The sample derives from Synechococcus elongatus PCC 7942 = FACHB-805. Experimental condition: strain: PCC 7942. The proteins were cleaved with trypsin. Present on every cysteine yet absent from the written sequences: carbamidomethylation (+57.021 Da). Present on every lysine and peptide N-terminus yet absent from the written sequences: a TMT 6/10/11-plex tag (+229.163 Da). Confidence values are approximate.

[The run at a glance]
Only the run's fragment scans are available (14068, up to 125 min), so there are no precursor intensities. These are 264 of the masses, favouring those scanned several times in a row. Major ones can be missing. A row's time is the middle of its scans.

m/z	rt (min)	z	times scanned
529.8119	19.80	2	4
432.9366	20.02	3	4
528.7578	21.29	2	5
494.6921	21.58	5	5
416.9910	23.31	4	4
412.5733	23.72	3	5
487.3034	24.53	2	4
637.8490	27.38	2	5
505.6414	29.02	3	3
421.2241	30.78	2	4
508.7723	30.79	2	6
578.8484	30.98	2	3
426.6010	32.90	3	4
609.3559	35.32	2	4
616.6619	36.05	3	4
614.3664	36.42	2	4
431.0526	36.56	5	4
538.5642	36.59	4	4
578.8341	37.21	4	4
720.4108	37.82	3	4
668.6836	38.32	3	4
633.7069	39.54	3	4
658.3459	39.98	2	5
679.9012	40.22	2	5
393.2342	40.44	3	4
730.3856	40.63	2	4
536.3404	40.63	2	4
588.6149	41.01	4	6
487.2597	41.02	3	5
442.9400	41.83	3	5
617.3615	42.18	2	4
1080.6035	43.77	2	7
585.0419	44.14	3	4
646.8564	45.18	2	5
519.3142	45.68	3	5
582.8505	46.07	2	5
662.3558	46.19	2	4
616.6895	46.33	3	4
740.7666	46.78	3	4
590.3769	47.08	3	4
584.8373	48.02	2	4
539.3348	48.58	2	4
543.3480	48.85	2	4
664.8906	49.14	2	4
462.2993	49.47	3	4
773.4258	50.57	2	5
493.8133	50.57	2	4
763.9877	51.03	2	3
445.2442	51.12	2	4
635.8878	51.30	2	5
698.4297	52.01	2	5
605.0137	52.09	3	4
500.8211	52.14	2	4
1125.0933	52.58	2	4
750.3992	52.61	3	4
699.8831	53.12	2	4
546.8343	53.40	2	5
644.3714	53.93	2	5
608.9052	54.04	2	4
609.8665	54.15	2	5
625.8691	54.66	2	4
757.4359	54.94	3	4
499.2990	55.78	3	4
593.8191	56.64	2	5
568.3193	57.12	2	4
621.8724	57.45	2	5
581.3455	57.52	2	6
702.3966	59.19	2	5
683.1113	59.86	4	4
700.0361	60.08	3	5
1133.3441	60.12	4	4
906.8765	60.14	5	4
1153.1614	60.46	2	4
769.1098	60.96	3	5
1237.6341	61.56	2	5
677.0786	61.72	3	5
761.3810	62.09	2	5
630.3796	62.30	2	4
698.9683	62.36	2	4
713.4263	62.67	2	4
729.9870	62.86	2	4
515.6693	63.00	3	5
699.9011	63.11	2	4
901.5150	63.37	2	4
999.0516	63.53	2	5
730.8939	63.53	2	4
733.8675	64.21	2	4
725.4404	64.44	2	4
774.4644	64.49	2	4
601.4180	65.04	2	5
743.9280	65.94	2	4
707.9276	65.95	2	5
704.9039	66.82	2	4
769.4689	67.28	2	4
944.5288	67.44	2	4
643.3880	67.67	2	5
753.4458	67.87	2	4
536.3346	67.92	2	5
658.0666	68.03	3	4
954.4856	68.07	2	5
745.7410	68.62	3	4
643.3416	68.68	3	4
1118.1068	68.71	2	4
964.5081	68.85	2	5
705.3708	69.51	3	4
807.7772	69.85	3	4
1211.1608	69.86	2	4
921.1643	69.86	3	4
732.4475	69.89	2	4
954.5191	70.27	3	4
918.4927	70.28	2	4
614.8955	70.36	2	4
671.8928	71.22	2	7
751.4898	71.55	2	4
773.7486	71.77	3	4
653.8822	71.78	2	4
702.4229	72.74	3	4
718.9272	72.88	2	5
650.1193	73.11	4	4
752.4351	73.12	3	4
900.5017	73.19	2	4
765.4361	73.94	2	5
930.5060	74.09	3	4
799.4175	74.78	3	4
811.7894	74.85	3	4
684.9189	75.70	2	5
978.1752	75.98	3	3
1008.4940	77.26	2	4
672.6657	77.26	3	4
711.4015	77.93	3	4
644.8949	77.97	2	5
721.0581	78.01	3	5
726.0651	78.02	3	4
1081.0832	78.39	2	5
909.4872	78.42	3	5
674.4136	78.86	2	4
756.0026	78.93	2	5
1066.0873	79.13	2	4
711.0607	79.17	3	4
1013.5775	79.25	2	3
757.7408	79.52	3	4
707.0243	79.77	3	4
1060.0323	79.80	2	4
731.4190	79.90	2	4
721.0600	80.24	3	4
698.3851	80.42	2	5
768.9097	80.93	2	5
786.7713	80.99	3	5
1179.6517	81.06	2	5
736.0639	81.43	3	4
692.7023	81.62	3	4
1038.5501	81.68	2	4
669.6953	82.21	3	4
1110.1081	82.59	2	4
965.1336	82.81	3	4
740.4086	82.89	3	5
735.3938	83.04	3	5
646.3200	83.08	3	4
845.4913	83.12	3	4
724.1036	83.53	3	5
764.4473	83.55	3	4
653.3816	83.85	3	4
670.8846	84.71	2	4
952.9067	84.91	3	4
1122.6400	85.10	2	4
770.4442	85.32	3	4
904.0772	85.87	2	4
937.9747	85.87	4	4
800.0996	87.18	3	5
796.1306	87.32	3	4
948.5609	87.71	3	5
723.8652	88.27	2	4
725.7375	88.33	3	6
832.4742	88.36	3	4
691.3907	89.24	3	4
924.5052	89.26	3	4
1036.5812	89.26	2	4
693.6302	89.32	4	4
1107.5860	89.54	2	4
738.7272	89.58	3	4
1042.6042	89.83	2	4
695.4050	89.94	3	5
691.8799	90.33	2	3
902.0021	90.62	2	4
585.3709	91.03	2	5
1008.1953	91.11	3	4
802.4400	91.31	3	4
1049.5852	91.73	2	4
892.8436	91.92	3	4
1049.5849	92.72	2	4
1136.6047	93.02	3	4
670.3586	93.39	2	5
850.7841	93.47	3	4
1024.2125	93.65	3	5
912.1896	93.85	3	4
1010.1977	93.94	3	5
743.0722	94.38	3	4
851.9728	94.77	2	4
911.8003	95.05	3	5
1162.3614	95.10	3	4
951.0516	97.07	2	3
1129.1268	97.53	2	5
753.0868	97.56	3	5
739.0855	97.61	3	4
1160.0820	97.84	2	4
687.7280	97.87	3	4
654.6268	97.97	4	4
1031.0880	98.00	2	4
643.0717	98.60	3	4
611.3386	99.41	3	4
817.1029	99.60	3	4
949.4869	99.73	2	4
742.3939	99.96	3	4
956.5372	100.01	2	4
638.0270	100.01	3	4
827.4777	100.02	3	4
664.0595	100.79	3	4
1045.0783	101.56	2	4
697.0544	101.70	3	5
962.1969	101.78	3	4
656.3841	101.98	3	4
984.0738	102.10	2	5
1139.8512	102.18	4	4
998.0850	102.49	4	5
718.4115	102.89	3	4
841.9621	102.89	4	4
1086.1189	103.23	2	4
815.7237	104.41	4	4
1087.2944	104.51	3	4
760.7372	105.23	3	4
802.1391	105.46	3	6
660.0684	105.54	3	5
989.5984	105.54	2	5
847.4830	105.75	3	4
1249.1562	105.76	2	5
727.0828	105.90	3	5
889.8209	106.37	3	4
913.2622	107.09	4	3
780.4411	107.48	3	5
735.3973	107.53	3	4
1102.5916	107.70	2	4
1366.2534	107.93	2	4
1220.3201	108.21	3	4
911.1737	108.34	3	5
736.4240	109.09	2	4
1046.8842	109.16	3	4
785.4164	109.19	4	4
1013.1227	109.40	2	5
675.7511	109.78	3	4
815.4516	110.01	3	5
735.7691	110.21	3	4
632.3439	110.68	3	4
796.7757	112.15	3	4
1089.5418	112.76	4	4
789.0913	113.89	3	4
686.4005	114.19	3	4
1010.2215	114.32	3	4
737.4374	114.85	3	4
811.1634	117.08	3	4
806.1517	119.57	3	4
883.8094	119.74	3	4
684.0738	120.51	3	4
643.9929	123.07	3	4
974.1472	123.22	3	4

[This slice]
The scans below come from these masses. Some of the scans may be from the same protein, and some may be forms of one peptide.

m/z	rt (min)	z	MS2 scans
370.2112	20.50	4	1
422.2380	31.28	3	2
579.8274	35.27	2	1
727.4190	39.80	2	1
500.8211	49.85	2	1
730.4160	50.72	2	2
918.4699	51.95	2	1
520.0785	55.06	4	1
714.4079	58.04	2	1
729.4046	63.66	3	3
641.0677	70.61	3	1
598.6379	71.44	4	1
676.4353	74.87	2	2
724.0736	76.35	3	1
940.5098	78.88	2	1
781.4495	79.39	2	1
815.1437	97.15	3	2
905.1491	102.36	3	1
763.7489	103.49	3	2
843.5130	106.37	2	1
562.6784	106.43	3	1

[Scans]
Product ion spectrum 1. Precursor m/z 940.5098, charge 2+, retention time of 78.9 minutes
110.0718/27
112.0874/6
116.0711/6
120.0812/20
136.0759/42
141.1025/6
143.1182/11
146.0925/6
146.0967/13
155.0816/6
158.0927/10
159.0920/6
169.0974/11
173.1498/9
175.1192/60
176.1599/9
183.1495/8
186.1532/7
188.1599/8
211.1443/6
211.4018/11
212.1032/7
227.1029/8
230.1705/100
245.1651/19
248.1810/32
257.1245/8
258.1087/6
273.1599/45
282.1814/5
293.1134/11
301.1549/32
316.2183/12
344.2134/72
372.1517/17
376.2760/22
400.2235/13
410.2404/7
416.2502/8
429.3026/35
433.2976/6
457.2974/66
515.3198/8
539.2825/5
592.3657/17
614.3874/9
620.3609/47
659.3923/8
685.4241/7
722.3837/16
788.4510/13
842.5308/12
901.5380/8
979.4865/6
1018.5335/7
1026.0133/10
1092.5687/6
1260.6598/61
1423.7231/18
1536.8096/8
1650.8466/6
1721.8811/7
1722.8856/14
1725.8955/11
ID: NLYPALQEFGLTER 99%
From: Nitrate reductase associated protein (Synpcc7942_0933, Q31PQ6)
Fragment ions: cleaved tag 230.1705 | b1 344.2134 | b2 457.2974 | y11 1260.6598 | y1 175.1192 | b3 620.3609 | immonium Y 136.0759 | a2 429.3026 | immonium F 120.0812 | y12 1423.7231 | a3 592.3657 | y6 722.3837 | b5 788.4510 | a1 316.2183 | internal PA 169.0974 | y1-NH3 158.0927 | y13 1536.8096 | b6 901.5380 | internal PALQ 410.2404 | immonium R-NH3 112.0874 | internal PA-CO 141.1025 | y9 1092.5687 | y8 979.4865 | internal QE 258.1087 | internal PAL 282.1814 | internal PALQE 539.2825

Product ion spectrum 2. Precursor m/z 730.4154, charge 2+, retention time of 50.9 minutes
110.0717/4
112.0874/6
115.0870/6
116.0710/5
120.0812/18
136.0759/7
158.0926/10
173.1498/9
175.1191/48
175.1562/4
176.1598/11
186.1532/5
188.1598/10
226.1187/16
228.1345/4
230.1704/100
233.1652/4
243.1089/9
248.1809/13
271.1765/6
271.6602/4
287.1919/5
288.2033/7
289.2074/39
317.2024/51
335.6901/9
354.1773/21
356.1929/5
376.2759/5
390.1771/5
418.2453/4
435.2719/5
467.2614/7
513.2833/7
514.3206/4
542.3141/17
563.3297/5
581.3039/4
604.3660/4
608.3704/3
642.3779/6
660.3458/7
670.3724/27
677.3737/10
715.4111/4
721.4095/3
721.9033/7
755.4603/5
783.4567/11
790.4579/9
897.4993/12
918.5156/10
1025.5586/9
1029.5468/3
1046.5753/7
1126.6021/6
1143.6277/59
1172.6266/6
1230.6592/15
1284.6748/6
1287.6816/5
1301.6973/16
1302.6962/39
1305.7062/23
ID: SPQQINQFLR 99%
From: Adenylate kinase (Synpcc7942_1634, Q31MQ5)
Fragment ions: cleaved tag 230.1704 | y9 1143.6277 | b1 317.2024 | y1 175.1191 | a1 289.2074 | b4 670.3724 | internal PQQ 354.1773 | immonium F 120.0812 | b3 542.3141 | internal PQ 226.1187 | b6 897.4993 | b5 783.4567 | y7 918.5156 | y1-NH3 158.0926 | y5 677.3737 | b7 1025.5586 | internal NQ 243.1089 | y6 790.4579 | internal PQQI 467.2614 | y2 288.2033 | y5-NH3 660.3458 | p-NH3++ 721.9033 | y8 1046.5753 | y2-NH3 271.1765 | a4 642.3779 | immonium R-NH3 112.0874 | y9-NH3 1126.6021 | b8 1172.6266 | internal QIN 356.1929 | y3 435.2719 | a5 755.4603 | internal NQF 390.1771 | y4 563.3297 | internal IN 228.1345 | y3-NH3 418.2453 | a3 514.3206 | internal PQQIN 581.3039 | p-H2O++ 721.4095 | y8-NH3 1029.5468

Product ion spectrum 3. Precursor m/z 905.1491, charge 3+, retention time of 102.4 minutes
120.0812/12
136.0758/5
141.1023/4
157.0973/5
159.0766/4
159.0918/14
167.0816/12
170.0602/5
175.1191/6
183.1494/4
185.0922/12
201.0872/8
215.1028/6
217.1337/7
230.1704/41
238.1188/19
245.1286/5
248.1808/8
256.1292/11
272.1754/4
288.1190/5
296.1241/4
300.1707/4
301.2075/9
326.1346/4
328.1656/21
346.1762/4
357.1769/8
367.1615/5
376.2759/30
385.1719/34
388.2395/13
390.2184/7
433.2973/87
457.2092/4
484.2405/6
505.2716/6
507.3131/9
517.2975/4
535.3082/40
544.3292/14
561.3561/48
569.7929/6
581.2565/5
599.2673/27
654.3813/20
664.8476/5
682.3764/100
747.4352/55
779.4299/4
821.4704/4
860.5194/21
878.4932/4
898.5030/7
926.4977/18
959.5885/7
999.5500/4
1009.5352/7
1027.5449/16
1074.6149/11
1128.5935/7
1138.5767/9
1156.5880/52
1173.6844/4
ID: ASFFPFTEPSAEVDVLWQGK 99%
From: Phenylalanine--tRNA ligase alpha subunit (pheS, Q31LH5)
Fragment ions: b4 682.3764 | y2 433.2973 | y4 747.4352 | b8 1156.5880 | y3 561.3561 | cleaved tag 230.1704 | b3 535.3082 | internal EPSA 385.1719 | y1 376.2759 | internal PSAEVD 599.2673 | internal PFT-H2O 328.1656 | y5 860.5194 | a4 654.3813 | internal PSA-H2O 238.1188 | b6 926.4977 | b7 1027.5449 | immonium W 159.0918 | y3-NH3 544.3292 | b2 388.2395 | internal PS 185.0922 | internal PS-H2O 167.0816 | immonium F 120.0812 | internal PSA 256.1292 | y7 1074.6149 | b8-H2O 1138.5767 | b1 301.2075 | a3 507.3131 | internal AE 201.0872 | b7-H2O 1009.5352 | a6 898.5030 | a8 1128.5935 | internal FP-CO 217.1337 | y6 959.5885 | internal PSAEV 484.2405 | internal VD 215.1028 | internal PS-CO 157.0973 | internal SAE 288.1190 | internal FP 245.1286 | y8 1173.6844 | internal SA 159.0766 | internal PFT 346.1762 | internal LW-CO 272.1754 | internal LW 300.1707 | b3-H2O 517.2975 | a7 999.5500 | b5 779.4299

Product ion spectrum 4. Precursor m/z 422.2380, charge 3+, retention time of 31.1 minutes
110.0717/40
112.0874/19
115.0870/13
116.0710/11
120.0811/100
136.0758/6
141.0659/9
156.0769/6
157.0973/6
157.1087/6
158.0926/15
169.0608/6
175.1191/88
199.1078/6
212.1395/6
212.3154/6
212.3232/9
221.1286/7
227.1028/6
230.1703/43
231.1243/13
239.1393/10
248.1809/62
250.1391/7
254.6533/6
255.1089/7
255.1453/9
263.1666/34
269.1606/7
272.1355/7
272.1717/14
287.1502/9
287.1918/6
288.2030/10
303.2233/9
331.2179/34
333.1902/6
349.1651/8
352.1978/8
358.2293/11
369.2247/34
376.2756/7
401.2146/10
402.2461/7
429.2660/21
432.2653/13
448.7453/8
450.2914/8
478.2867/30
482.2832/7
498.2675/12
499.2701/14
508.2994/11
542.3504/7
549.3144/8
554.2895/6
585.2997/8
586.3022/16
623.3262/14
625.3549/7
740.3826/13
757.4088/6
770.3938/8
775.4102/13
ID: TFFDRPPR 99%
From: DUF2808 domain-containing protein (Synpcc7942_0595, Q31QP2)
Fragment ions: immonium F 120.0811 | y1 175.1191 | cleaved tag 230.1703 | y3 369.2247 | y4++ 263.1666 | b1 331.2179 | b2 478.2867 | immonium R-NH3 112.0874 | y1-NH3 158.0926 | y2 272.1717 | y5-NH3 623.3262 | b4 740.3826 | y4-NH3 508.2994 | y2-NH3 255.1453 | a1 303.2233 | y6-NH3 770.3938 | b5++ 448.7453 | a2 450.2914 | y3-NH3 352.1978 | b3 625.3549 | internal DR 272.1355 | y4-NH3++ 254.6533 | y1-H2O 157.1087

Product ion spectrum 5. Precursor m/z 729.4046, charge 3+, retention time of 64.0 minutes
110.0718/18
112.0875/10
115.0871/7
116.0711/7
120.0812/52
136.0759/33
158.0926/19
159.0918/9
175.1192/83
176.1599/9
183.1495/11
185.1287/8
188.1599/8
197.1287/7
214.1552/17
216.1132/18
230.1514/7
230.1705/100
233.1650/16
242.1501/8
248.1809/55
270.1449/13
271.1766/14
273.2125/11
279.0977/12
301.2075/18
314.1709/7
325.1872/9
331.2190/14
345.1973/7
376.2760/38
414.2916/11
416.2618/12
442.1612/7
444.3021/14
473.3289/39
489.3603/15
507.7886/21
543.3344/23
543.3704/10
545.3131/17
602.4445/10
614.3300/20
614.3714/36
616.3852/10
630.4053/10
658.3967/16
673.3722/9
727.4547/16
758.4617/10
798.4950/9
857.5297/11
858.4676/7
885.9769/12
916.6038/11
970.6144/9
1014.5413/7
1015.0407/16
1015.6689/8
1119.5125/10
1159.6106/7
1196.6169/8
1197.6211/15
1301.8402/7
ID: ALEAIATASDREALEQLR 99%
From: Phenylalanine--tRNA ligase alpha subunit (pheS, Q31LH5)
Fragment ions: cleaved tag 230.1705 | y1 175.1192 | b4 614.3714 | b3 543.3344 | y8++ 507.7886 | y1-NH3 158.0926 | b1 301.2075 | b5 727.4547 | y2-NH3 271.1766 | y3 416.2618 | b15++ 885.9769 | b2 414.2916 | a1 273.2125 | immonium R-NH3 112.0875 | b6 798.4950 | y7 858.4676 | internal LEA 314.1709
Likely co-fragmented peptide: TIVSQVILK (2+), giving y1 376.2760 | b2 444.3021 | y2 489.3603 | b3 543.3704 | y3 602.4445 | b4 630.4053 | b5 758.4617 | b6 857.5297 | y6 916.6038 | b7 970.6144 | y7 1015.6689

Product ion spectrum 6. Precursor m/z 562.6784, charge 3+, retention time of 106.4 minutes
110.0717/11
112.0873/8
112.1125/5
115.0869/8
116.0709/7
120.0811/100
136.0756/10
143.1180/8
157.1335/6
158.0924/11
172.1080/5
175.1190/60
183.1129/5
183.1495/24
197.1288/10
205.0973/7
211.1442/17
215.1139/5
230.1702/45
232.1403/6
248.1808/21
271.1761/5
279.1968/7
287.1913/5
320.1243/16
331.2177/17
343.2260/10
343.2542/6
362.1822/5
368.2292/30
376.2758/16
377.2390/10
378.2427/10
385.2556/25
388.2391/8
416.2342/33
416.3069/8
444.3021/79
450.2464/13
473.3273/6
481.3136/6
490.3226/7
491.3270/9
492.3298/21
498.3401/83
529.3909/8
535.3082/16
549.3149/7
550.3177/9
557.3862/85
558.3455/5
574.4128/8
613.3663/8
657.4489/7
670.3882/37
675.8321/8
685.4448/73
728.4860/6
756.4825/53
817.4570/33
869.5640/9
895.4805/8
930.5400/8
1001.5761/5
ID: TLIQALFGDLPIR 99%
From: Phenylalanine--tRNA ligase alpha subunit (pheS, Q31LH5)
Fragment ions: immonium F 120.0811 | b3 557.3862 | y4 498.3401 | b2 444.3021 | b4 685.4448 | y1 175.1190 | b5 756.4825 | cleaved tag 230.1702 | y6 670.3882 | y7 817.4570 | y3-NH3 368.2292 | y3 385.2556 | internal LP-CO 183.1495 | internal LP 211.1442 | b1 331.2177 | internal FGD 320.1243 | y1-NH3 158.0924 | b6 869.5640 | y5 613.3663 | y8 930.5400 | a3 529.3909 | a2 416.3069 | immonium R-NH3 112.0873 | a4 657.4489 | internal FG 205.0973 | a5 728.4860 | y4-NH3 481.3136 | y9 1001.5761 | y2-NH3 271.1761

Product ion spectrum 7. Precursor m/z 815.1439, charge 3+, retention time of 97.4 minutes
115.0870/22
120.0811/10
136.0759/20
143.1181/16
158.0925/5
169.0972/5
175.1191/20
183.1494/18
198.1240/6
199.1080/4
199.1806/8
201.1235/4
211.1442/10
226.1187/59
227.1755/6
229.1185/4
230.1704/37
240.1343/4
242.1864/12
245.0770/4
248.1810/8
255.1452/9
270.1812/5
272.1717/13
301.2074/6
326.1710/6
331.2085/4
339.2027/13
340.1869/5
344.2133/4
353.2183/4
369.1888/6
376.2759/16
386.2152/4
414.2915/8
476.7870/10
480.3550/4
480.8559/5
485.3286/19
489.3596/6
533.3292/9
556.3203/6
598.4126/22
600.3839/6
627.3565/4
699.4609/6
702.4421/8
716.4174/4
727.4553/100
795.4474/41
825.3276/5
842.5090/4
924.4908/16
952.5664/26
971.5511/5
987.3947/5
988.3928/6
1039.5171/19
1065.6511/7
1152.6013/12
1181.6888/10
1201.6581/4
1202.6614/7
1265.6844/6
ID: ALALEPQLLLLDEPAAGLNPR 99%
From: ATPase (SEA0032, Q8GIU0)
Fragment ions: b5 727.4553 | internal PQ 226.1187 | y8 795.4474 | cleaved tag 230.1704 | b7 952.5664 | b4 598.4126 | y1 175.1191 | y10 1039.5171 | b3 485.3286 | y9 924.4908 | y2 272.1717 | internal PQL 339.2027 | y11 1152.6013 | y2-NH3 255.1452 | b2 414.2915 | internal LL-CO 199.1806 | b8 1065.6511 | y5 556.3203 | y12 1265.6844 | internal PQ-CO 198.1240 | internal LL 227.1755 | y3-NH3 369.1888 | b1 301.2074 | a5 699.4609 | y1-NH3 158.0925 | internal PA 169.0972 | internal LEP 340.1869 | internal LD 229.1185 | internal LD-CO 201.1235 | y6 627.3565 | internal DE 245.0770 | y3 386.2152 | internal PAA 240.1343

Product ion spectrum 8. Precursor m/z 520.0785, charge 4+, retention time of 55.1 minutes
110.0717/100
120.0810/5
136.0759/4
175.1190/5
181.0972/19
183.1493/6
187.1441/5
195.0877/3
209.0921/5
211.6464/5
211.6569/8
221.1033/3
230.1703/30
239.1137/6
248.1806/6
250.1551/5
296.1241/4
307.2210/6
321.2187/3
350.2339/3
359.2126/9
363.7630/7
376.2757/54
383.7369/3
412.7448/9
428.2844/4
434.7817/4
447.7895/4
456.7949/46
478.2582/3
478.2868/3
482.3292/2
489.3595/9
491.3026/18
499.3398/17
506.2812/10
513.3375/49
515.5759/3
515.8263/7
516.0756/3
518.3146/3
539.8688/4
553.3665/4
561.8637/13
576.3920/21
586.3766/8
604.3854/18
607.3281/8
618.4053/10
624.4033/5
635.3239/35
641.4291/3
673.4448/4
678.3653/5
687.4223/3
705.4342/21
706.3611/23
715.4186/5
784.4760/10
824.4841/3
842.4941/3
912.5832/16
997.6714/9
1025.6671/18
ID: RLAAITGLPLHTLDK 99%
From: Adenylate kinase (Synpcc7942_1634, Q31MQ5)
Fragment ions: immonium H 110.0717 | y1 376.2757 | b8++ 513.3375 | b7++ 456.7949 | cleaved tag 230.1703 | y4 705.4342 | b8 1025.6671 | y3 604.3854 | y2 491.3026 | b7 912.5832 | b9++ 561.8637 | b10++ 618.4053 | a8 997.6714 | y5-H2O++ 412.7448 | y3-H2O 586.3766 | p-NH3++++ 515.8263 | internal HT 239.1137 | b4-NH3 624.4033 | b6++ 428.2844 | b7-H2O++ 447.7895 | b3-NH3 553.3665 | y5-H2O 824.4841 | p-NH3++++ 13C 516.0756 | p-H2O++++ 515.5759 | internal HT-H2O 221.1033 | b4++ 321.2187 | b4 641.4291 | y5 842.4941 | y4-H2O 687.4223 | b2-NH3 482.3292

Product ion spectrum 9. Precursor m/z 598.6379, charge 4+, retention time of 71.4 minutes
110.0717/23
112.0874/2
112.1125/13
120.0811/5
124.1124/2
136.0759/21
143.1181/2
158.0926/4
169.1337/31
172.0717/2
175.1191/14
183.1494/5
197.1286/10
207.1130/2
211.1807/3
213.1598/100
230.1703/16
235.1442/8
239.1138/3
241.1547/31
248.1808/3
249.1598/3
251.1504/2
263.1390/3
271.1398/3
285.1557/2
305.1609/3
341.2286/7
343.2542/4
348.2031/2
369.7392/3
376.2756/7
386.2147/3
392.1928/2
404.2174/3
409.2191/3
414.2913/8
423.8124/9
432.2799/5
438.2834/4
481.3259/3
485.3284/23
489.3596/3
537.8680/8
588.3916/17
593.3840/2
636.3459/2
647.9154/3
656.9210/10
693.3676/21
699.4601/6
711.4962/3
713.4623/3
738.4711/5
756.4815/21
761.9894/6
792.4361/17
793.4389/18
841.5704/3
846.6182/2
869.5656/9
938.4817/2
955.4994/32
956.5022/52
ID: LAAITGLPLHTLDKIK 99%
From: Adenylate kinase (Synpcc7942_1634, Q31MQ5)
Fragment ions: b3 485.3284 | immonium H 110.0717 | b6 756.4815 | y6++ 588.3916 | cleaved tag 230.1703 | y7++ 656.9210 | y3++ 423.8124 | b7 869.5656 | y5++ 537.8680 | b2 414.2913 | y1 376.2756 | y9++ 761.9894 | b5 699.4601 | b6-H2O 738.4711 | b1 343.2542 | y7+++ 438.2834 | y4++ 481.3259 | y8++ 713.4623 | a7 841.5704 | y2 489.3596 | y7-H2O++ 647.9154 | internal PLH 348.2031 | y3 846.6182

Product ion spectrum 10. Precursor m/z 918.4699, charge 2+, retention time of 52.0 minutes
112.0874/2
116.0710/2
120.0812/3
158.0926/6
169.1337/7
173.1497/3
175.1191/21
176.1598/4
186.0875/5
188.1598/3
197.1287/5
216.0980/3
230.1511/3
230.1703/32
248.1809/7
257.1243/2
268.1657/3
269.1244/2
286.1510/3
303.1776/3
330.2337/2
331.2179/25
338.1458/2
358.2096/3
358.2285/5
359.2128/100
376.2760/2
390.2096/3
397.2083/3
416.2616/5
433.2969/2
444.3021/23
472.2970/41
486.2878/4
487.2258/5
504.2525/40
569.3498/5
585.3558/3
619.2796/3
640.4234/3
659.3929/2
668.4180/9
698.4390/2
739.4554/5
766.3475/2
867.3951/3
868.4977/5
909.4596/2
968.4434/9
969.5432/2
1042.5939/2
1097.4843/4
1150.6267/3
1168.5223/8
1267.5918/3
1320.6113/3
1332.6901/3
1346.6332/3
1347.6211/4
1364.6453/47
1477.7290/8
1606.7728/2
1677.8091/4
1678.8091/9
ID: EIPVAETTFDNSQR 99%
From: DUF2808 domain-containing protein (Synpcc7942_0595, Q31QP2)
Fragment ions: b1 359.2128 | y12 1364.6453 | b2 472.2970 | y4 504.2525 | cleaved tag 230.1703 | a1 331.2179 | a2 444.3021 | y1 175.1191 | b4 668.4180 | y8 968.4434 | y13 1477.7290 | y10 1168.5223 | internal PV-CO 169.1337 | y1-NH3 158.0926 | y4-NH3 487.2258 | b5 739.4554 | b6 868.4977 | internal PV 197.1287 | b3 569.3498 | y9 1097.4843 | y12-NH3 1347.6211 | y11 1267.5918 | y2-NH3 286.1510 | internal PVAE 397.2083 | y12-H2O 1346.6332 | internal PVA 268.1657 | immonium F 120.0812 | y3 390.2096 | a4 640.4234 | b10 1332.6901 | internal SQ 216.0980 | y2 303.1776 | y7 867.3951 | y5 619.2796 | y6 766.3475 | immonium R-NH3 112.0874 | b7 969.5432 | p-H2O++ 909.4596

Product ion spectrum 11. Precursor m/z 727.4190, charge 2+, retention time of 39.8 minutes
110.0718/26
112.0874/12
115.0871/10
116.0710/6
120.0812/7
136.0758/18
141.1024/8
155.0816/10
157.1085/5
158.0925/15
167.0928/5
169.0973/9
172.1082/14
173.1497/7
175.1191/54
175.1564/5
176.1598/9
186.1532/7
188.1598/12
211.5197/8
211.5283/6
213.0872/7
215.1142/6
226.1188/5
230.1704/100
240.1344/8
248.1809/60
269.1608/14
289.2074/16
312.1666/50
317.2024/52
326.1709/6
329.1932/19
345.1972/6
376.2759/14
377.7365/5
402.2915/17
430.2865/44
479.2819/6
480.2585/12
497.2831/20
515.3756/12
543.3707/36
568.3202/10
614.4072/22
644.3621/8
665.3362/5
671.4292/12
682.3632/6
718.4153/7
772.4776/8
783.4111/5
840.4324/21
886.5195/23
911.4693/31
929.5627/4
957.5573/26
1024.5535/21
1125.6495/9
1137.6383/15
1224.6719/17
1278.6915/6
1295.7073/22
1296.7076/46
ID: SLLAGTNAPAPGR 99%
From: Thiol methyltransferase 1-like (Synpcc7942_0124, Q31S13)
Fragment ions: cleaved tag 230.1704 | y1 175.1191 | b1 317.2024 | y3-NH3 312.1666 | b2 430.2865 | b3 543.3707 | y10 911.4693 | b8 957.5573 | b7 886.5195 | b4 614.4072 | y9 840.4324 | y11 1024.5535 | y5 497.2831 | y3 329.1932 | a2 402.2915 | a1 289.2074 | y1-NH3 158.0925 | y12 1137.6383 | immonium R-NH3 112.0874 | y5-NH3 480.2585 | b5 671.4292 | a3 515.3756 | y6 568.3202 | internal PG 155.0816 | internal AP 169.0973 | b10 1125.6495 | b6 772.4776 | internal APA 240.1344 | internal AP-CO 141.1024 | p-H2O++ 718.4153 | y2-NH3 215.1142 | y7 682.3632 | y1-H2O 157.1085 | y7-NH3 665.3362 | internal APG 226.1188 | y8 783.4111 | a8 929.5627

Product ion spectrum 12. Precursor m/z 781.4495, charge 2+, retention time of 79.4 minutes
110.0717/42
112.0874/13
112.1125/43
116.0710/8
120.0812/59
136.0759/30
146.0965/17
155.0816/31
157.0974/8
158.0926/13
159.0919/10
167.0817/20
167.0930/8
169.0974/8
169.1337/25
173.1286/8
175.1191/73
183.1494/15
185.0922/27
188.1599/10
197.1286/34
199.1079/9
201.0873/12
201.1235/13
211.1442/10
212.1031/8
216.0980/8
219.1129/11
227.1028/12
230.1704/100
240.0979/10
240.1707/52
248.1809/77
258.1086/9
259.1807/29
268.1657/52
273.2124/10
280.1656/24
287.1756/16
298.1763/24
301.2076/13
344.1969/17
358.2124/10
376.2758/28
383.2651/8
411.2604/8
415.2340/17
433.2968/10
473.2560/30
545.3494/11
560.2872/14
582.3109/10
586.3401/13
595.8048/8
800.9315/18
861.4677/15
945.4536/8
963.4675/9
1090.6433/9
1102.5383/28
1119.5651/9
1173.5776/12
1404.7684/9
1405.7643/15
ID: AGDIFQVVLSQR 90%
From: Anthranilate synthase component 1 (Synpcc7942_1003, Q31PI6)
Fragment ions: cleaved tag 230.1704 | y1 175.1191 | immonium F 120.0812 | b3 473.2560 | b6 861.4677 | b4 586.3401 | b1 301.2076 | immonium R-NH3 112.0874 | y1-NH3 158.0926 | a1 273.2124

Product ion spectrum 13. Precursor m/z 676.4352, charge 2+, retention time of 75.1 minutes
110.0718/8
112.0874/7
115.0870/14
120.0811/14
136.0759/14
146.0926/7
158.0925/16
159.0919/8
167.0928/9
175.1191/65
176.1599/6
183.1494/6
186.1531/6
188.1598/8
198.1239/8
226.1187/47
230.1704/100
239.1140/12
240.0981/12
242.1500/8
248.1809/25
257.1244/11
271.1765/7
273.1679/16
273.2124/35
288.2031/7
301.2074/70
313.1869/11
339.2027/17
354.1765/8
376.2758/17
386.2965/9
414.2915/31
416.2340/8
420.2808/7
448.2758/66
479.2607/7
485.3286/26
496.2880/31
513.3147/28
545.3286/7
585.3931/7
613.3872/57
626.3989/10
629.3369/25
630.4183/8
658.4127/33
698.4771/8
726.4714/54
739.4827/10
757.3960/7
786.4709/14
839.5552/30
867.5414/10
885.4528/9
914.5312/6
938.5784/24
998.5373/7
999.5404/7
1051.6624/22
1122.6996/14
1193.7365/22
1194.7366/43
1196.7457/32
ID: ALAQLLPQLR 99%
From: dITP/XTP pyrophosphatase (Synpcc7942_1266, Q31NS3)
Fragment ions: cleaved tag 230.1704 | b1 301.2074 | y1 175.1191 | b4 613.3872 | b5 726.4714 | internal PQ 226.1187 | a1 273.2124 | y4-NH3 496.2880 | b2 414.2915 | b6 839.5552 | y4 513.3147 | b3 485.3286 | y8 938.5784 | y9 1051.6624 | internal LPQ 339.2027 | y1-NH3 158.0925 | internal LAQ 313.1869 | y7 867.5414 | y6 739.4827 | y5 626.3989 | a2 386.2965 | internal QL 242.1500 | a5 698.4771 | internal PQ-CO 198.1239 | immonium R-NH3 112.0874 | y2 288.2031 | a4 585.3931 | y2-NH3 271.1765
Likely co-fragmented peptide: AFPIQQLLQQPQQTR (3+), giving b2 448.2758 | b3 545.3286 | y5 629.3369 | b4 658.4127 | y6 757.3960 | b5 786.4709 | y7 885.4528 | b6 914.5312 | y8 998.5373

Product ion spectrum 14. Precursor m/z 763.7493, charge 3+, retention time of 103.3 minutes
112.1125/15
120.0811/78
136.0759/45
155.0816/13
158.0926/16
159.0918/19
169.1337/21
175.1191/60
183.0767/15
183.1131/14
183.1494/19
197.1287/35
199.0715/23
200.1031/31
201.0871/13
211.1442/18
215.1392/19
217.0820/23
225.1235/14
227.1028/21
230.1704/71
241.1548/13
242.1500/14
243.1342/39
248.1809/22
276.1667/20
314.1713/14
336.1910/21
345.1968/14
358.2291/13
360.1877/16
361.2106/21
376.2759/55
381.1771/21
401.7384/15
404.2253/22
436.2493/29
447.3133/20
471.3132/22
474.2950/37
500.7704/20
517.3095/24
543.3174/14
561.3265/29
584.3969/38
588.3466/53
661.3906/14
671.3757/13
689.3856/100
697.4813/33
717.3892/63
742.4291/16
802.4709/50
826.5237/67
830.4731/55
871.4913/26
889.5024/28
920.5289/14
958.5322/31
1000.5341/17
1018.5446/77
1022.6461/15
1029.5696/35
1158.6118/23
ID: MLSQLSELEAQLEALQTR 99%
From: Phenylalanine--tRNA ligase alpha subunit (pheS, Q31LH5)
Fragment ions: b4 689.3856 | b7 1018.5446 | cleaved tag 230.1704 | y6 717.3892 | y1 175.1191 | y7 830.4731 | y5 588.3466 | b5 802.4709 | internal EL 243.1342 | b2 474.2950 | y9 1029.5696 | internal AQ 200.1031 | y8 958.5322 | b3 561.3265 | b6 889.5024 | b6-H2O 871.4913 | y4 517.3095 | internal SE-H2O 199.0715 | y10 1158.6118 | internal SE 217.0820 | y3 404.2253 | b1 361.2106 | y2 276.1667 | internal EL-CO 215.1392 | b7-H2O 1000.5341 | y1-NH3 158.0926 | internal EA-H2O 183.0767 | internal LEA 314.1713 | a4 661.3906 | internal QL 242.1500 | b3-H2O 543.3174 | internal EL-H2O 225.1235 | b4-H2O 671.3757 | internal EA 201.0871

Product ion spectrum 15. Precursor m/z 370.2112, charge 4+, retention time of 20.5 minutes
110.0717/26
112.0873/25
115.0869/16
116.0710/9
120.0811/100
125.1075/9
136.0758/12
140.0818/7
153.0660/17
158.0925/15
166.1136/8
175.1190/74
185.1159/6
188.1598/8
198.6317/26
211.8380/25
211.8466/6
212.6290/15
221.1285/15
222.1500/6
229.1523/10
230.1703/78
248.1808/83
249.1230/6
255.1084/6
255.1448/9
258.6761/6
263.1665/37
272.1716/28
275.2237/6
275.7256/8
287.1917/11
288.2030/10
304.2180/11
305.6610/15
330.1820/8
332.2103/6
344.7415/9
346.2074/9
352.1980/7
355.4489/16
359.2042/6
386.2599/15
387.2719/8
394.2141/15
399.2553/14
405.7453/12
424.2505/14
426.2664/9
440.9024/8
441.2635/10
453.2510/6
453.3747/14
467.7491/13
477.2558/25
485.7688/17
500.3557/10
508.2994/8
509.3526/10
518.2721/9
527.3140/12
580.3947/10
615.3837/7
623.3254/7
Relative to scan 4, the neutral mass is about 213.12 Da heavier. Shared peaks include scan 4's y1, y2 and y4++.
ID: GRTFFDRPPR 99%
From: DUF2808 domain-containing protein (Synpcc7942_0595, Q31QP2)
Fragment ions: immonium F 120.0811 | cleaved tag 230.1703 | y1 175.1190 | y4++ 263.1665 | y2 272.1716 | immonium R-NH3 112.0873 | b6++ 477.2558 | y6++ 394.2141 | y1-NH3 158.0925 | y7++ 467.7491 | b3-NH3 527.3140 | b1 287.1917 | b2-NH3 426.2664 | b4++ 346.2074 | y8++ 518.2721 | y2-NH3 255.1448 | y4-NH3 508.2994 | y5-NH3 623.3254 | y3-NH3 352.1980 | y3++ 185.1159 | b2++ 222.1500

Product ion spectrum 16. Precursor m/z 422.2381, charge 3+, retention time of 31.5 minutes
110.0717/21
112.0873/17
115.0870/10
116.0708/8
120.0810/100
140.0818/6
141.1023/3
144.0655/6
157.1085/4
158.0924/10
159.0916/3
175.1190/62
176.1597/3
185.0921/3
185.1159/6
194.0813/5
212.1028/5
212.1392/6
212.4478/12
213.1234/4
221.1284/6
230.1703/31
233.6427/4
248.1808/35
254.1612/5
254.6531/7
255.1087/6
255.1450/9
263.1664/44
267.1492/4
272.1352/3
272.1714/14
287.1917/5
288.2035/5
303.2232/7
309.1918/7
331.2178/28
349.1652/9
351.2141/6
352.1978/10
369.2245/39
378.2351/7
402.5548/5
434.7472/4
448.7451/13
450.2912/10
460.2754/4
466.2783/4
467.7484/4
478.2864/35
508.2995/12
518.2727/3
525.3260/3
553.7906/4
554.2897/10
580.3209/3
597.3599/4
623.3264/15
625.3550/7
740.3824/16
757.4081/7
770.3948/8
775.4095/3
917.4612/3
Same precursor as scan 4 and at about the same time. Recurring here: that scan's b2, b3, b4, b5++, y1, y2, y3 and y4++.
ID: TFFDRPPR 99%
From: DUF2808 domain-containing protein (Synpcc7942_0595, Q31QP2)
Fragment ions: immonium F 120.0810 | y1 175.1190 | y4++ 263.1664 | y3 369.2245 | b2 478.2864 | cleaved tag 230.1703 | b1 331.2178 | immonium R-NH3 112.0873 | b4 740.3824 | y5-NH3 623.3264 | y2 272.1714 | b5++ 448.7451 | y4-NH3 508.2995 | a2 450.2912 | y1-NH3 158.0924 | y3-NH3 352.1978 | y2-NH3 255.1450 | y6-NH3 770.3948 | b3 625.3550 | y4-NH3++ 254.6531 | a1 303.2232 | y3-H2O 351.2141 | y3++ 185.1159 | y2-H2O 254.1612 | y7++ 467.7484 | y1-H2O 157.1085 | b2-H2O 460.2754 | a3 597.3599 | y4 525.3260 | y7-NH3 917.4612 | internal DR 272.1352

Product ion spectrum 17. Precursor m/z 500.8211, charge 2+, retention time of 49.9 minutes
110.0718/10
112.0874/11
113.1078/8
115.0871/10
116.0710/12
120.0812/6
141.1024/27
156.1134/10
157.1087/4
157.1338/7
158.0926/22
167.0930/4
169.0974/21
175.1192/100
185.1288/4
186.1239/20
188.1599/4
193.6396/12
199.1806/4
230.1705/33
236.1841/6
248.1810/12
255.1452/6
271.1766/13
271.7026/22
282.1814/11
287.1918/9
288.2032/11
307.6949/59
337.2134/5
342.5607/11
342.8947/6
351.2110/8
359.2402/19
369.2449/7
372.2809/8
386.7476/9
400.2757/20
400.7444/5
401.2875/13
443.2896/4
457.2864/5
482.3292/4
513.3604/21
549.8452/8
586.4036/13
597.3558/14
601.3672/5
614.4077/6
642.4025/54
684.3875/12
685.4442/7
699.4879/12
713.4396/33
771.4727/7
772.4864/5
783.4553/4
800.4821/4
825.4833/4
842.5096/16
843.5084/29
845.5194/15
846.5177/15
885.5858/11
ID: GLLEAIR 99%
From: Anthranilate synthase component 1 (Synpcc7942_1003, Q31PI6)
Fragment ions: y1 175.1192 | b4 642.4025 | cleaved tag 230.1705 | b5 713.4396 | y1-NH3 158.0926 | b3 513.3604 | b2 400.2757 | y3 359.2402 | y2-NH3 271.1766 | immonium R-NH3 112.0874 | y2 288.2032 | b1 287.1918 | a2 372.2809 | a5 685.4442 | a4 614.4077 | y5 601.3672 | y1-H2O 157.1087

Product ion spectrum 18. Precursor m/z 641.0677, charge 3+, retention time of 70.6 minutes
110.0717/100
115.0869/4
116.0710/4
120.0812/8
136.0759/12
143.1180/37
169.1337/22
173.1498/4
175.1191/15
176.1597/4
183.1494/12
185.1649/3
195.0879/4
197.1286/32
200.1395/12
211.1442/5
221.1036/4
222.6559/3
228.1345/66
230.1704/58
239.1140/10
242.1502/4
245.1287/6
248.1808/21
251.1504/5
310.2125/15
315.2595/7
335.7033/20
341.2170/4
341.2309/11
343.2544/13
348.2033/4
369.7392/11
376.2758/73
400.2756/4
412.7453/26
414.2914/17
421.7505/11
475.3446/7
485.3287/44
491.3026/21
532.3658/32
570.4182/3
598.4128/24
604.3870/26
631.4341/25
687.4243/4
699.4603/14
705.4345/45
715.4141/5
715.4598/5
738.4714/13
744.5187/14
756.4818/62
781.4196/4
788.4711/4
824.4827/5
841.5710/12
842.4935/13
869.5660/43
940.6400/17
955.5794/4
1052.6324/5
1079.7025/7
Relative to scan 8, this peptide measures about 156.10 Da lighter. The peaks in common include scan 8's y1, y2, y3, y4 and y5. Shifted by that mass: scan 8's b4 to 485.3287 (b3 here), b7 to 756.4818 (b6 here), b8 to 869.5660 (b7 here).
ID: LAAITGLPLHTLDK 99%
From: Adenylate kinase (Synpcc7942_1634, Q31MQ5)
Fragment ions: immonium H 110.0717 | y1 376.2758 | b6 756.4818 | cleaved tag 230.1704 | y4 705.4345 | b3 485.3287 | b7 869.5660 | y3 604.3870 | y5-H2O++ 412.7453 | b4 598.4128 | y2 491.3026 | b2 414.2914 | b5 699.4603 | b6-H2O 738.4714 | y5 842.4935 | b1 343.2544 | internal LP-CO 183.1494 | a7 841.5710 | y5++ 421.7505 | internal HT 239.1140 | a1 315.2595 | b9 1079.7025 | y7 1052.6324 | internal LP 211.1442 | internal LH 251.1504 | y5-H2O 824.4827 | y4-H2O 687.4243 | y6 955.5794 | internal HT-H2O 221.1036 | internal PLH 348.2033 | a4 570.4182

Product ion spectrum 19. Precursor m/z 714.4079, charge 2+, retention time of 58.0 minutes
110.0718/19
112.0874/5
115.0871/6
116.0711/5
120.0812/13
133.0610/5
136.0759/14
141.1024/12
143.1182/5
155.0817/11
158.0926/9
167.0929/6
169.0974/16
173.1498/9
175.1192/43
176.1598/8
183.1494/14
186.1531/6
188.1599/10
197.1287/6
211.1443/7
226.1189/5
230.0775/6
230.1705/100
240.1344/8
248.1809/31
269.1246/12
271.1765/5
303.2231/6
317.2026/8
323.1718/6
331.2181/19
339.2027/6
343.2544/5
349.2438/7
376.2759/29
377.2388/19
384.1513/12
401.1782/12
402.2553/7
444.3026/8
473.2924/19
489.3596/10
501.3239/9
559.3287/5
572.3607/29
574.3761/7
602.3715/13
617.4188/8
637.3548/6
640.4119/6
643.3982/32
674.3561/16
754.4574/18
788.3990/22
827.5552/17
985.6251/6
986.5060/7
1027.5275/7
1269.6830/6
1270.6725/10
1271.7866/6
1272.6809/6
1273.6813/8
ID: SLEDNPAALLR 99%
From: Peptidase M50 domain-containing protein (Synpcc7942_0087, Q31S50)
Fragment ions: cleaved tag 230.1705 | y1 175.1192 | b5 788.3990 | y7 754.4574 | b4 674.3561 | y1-NH3 158.0926 | b1 317.2026 | b8 1027.5275 | y6 640.4119 | immonium R-NH3 112.0874 | b3 559.3287 | y2-NH3 271.1765
Likely co-fragmented peptide: TLGTPLQLK (2+), giving y1 376.2759 | b2 444.3026 | y2 489.3596 | b3 501.3239 | b4 602.3715 | y3 617.4188 | y5 827.5552 | y7 985.6251

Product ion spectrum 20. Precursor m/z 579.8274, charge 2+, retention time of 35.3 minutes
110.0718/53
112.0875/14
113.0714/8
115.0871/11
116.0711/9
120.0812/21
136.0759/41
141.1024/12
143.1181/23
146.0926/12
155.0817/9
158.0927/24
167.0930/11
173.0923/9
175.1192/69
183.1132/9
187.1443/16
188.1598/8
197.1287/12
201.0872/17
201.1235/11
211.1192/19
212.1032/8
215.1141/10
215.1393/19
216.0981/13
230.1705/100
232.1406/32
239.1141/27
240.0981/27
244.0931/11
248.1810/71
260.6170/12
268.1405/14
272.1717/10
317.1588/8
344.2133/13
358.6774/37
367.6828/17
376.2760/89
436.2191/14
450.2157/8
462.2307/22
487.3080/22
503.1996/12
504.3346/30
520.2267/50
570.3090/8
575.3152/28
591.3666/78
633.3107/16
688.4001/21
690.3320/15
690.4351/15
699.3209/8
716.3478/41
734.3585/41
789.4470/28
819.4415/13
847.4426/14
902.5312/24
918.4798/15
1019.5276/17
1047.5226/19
ID: LDASDRPR 85%; else none of these 15%
From: Phenylalanine--tRNA ligase alpha subunit (pheS, Q31LH5)
Fragment ions: cleaved tag 230.1705 | y1 175.1192 | y1-NH3 158.0927 | immonium R-NH3 112.0875 | y2 272.1717

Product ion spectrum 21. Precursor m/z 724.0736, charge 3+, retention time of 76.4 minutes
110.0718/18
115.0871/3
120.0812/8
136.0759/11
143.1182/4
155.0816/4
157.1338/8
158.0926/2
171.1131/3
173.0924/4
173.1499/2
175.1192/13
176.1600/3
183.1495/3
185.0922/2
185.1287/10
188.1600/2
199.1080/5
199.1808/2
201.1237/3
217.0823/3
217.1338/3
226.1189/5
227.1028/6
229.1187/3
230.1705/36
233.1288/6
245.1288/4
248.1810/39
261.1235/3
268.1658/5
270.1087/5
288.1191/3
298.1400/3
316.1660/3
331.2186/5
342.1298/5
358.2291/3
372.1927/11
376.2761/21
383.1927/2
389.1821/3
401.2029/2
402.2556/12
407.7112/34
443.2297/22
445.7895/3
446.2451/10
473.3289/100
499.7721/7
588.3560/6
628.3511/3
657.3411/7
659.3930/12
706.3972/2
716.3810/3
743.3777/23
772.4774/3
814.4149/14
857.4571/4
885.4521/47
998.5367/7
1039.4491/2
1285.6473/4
ID: TAPEDAALATDLLADPK 99%
From: Anthranilate synthase component 1 (Synpcc7942_1003, Q31PI6)
Fragment ions: y2 473.3289 | b7 885.4521 | cleaved tag 230.1705 | b5 743.3777 | y1 376.2761 | b6 814.4149 | b2 402.2556 | y4 659.3930 | internal AL 185.1287 | internal AL-CO 157.1338 | b8 998.5367 | y3 588.3560 | internal PE 227.1028 | internal ATD-H2O 270.1087 | b1 331.2186 | internal PED 342.1298 | internal PE-CO 199.1080 | b11 1285.6473 | internal AT-H2O 155.0816 | internal AT 173.0924 | a7 857.4571 | internal APE 298.1400 | b4 628.3511 | y5 772.4774 | internal DL-CO 201.1237 | internal ATD 288.1191 | internal TD 217.0823 | internal DL 229.1187 | internal LATD 401.2029

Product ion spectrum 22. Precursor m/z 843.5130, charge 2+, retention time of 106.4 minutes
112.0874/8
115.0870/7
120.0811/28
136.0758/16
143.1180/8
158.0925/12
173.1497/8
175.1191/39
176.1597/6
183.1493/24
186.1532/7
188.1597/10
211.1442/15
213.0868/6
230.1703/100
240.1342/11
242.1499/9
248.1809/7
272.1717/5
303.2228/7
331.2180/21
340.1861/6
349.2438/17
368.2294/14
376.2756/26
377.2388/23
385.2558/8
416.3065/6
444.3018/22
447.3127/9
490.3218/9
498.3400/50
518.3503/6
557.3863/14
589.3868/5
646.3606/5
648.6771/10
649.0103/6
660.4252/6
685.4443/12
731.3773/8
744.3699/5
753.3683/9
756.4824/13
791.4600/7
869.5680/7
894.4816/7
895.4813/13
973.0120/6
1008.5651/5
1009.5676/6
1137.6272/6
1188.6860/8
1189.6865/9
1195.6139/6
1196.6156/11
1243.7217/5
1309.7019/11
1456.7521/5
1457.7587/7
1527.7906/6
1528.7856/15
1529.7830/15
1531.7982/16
The same neutral mass as scan 6, at another charge and at about the same time. Shared peaks include scan 6's b2, b3, b4, b5, b6, y1, y3 and y4.
ID: TLIQALFGDLPIR 99%
From: Phenylalanine--tRNA ligase alpha subunit (pheS, Q31LH5)
Fragment ions: cleaved tag 230.1703 | y4 498.3400 | y1 175.1191 | immonium F 120.0811 | b2 444.3018 | b1 331.2180 | b3 557.3863 | y3-NH3 368.2294 | b5 756.4824 | y1-NH3 158.0925 | b4 685.4443 | b9 13C 1189.6865 | y3 385.2558 | immonium R-NH3 112.0874 | b9 1188.6860 | a1 303.2228 | b6 869.5680 | a2 416.3065

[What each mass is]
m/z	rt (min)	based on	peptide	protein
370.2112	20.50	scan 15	GRTFFDRPPR	DUF2808 domain-containing protein (Q31QP2)
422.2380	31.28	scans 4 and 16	TFFDRPPR	DUF2808 domain-containing protein (Q31QP2)
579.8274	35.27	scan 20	LDASDRPR	pheS
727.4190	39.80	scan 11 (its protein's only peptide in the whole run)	SLLAGTNAPAPGR	Thiol methyltransferase 1-like (Q31S13) (rests on one peptide)
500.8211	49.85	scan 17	GLLEAIR	Anthranilate synthase component 1 (Q31PI6)
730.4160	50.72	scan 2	SPQQINQFLR	Adenylate kinase (Q31MQ5)
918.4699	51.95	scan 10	EIPVAETTFDNSQR	DUF2808 domain-containing protein (Q31QP2)
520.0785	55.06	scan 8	RLAAITGLPLHTLDK	Adenylate kinase (Q31MQ5)
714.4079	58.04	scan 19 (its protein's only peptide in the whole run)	SLEDNPAALLR	Peptidase M50 domain-containing protein (Q31S50) (rests on one peptide)
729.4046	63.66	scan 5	ALEAIATASDREALEQLR	pheS
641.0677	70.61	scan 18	LAAITGLPLHTLDK	Adenylate kinase (Q31MQ5)
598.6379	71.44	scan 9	LAAITGLPLHTLDKIK	Adenylate kinase (Q31MQ5)
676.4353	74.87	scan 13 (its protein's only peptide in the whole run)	ALAQLLPQLR	dITP/XTP pyrophosphatase (Q31NS3) (rests on one peptide)
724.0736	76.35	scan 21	TAPEDAALATDLLADPK	Anthranilate synthase component 1 (Q31PI6)
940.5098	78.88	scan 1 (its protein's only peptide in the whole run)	NLYPALQEFGLTER	Nitrate reductase associated protein (Q31PQ6) (rests on one peptide)
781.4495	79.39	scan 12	AGDIFQVVLSQR	Anthranilate synthase component 1 (Q31PI6)
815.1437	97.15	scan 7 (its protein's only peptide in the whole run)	ALALEPQLLLLDEPAAGLNPR	ATPase (Q8GIU0) (rests on one peptide)
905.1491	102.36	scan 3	ASFFPFTEPSAEVDVLWQGK	pheS
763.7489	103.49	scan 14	MLSQLSELEAQLEALQTR	pheS
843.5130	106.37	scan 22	TLIQALFGDLPIR	pheS
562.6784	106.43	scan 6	TLIQALFGDLPIR	pheS

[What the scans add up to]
- Scans 2, 8, 9 and 18: 4 peptides of Adenylate kinase (Synpcc7942_1634, Q31MQ5). These scans cover residues 20-36 and 158-167 of its 179 residues.
- Scans 3, 5, 6, 14, 20 and 22: 5 peptides of Phenylalanine--tRNA ligase alpha subunit (pheS, Q31LH5). These scans cover residues 1-36, 56-63, 238-250 and 253-272 of its 333 residues.
- Scans 4, 10, 15 and 16: 3 peptides of DUF2808 domain-containing protein (Synpcc7942_0595, Q31QP2). These scans cover residues 26-35 and 102-115 of its 182 residues.
- Scans 12, 17 and 21: 3 peptides of Anthranilate synthase component 1 (Synpcc7942_1003, Q31PI6). These scans cover residues 248-259, 331-347 and 499-505 of its 517 residues.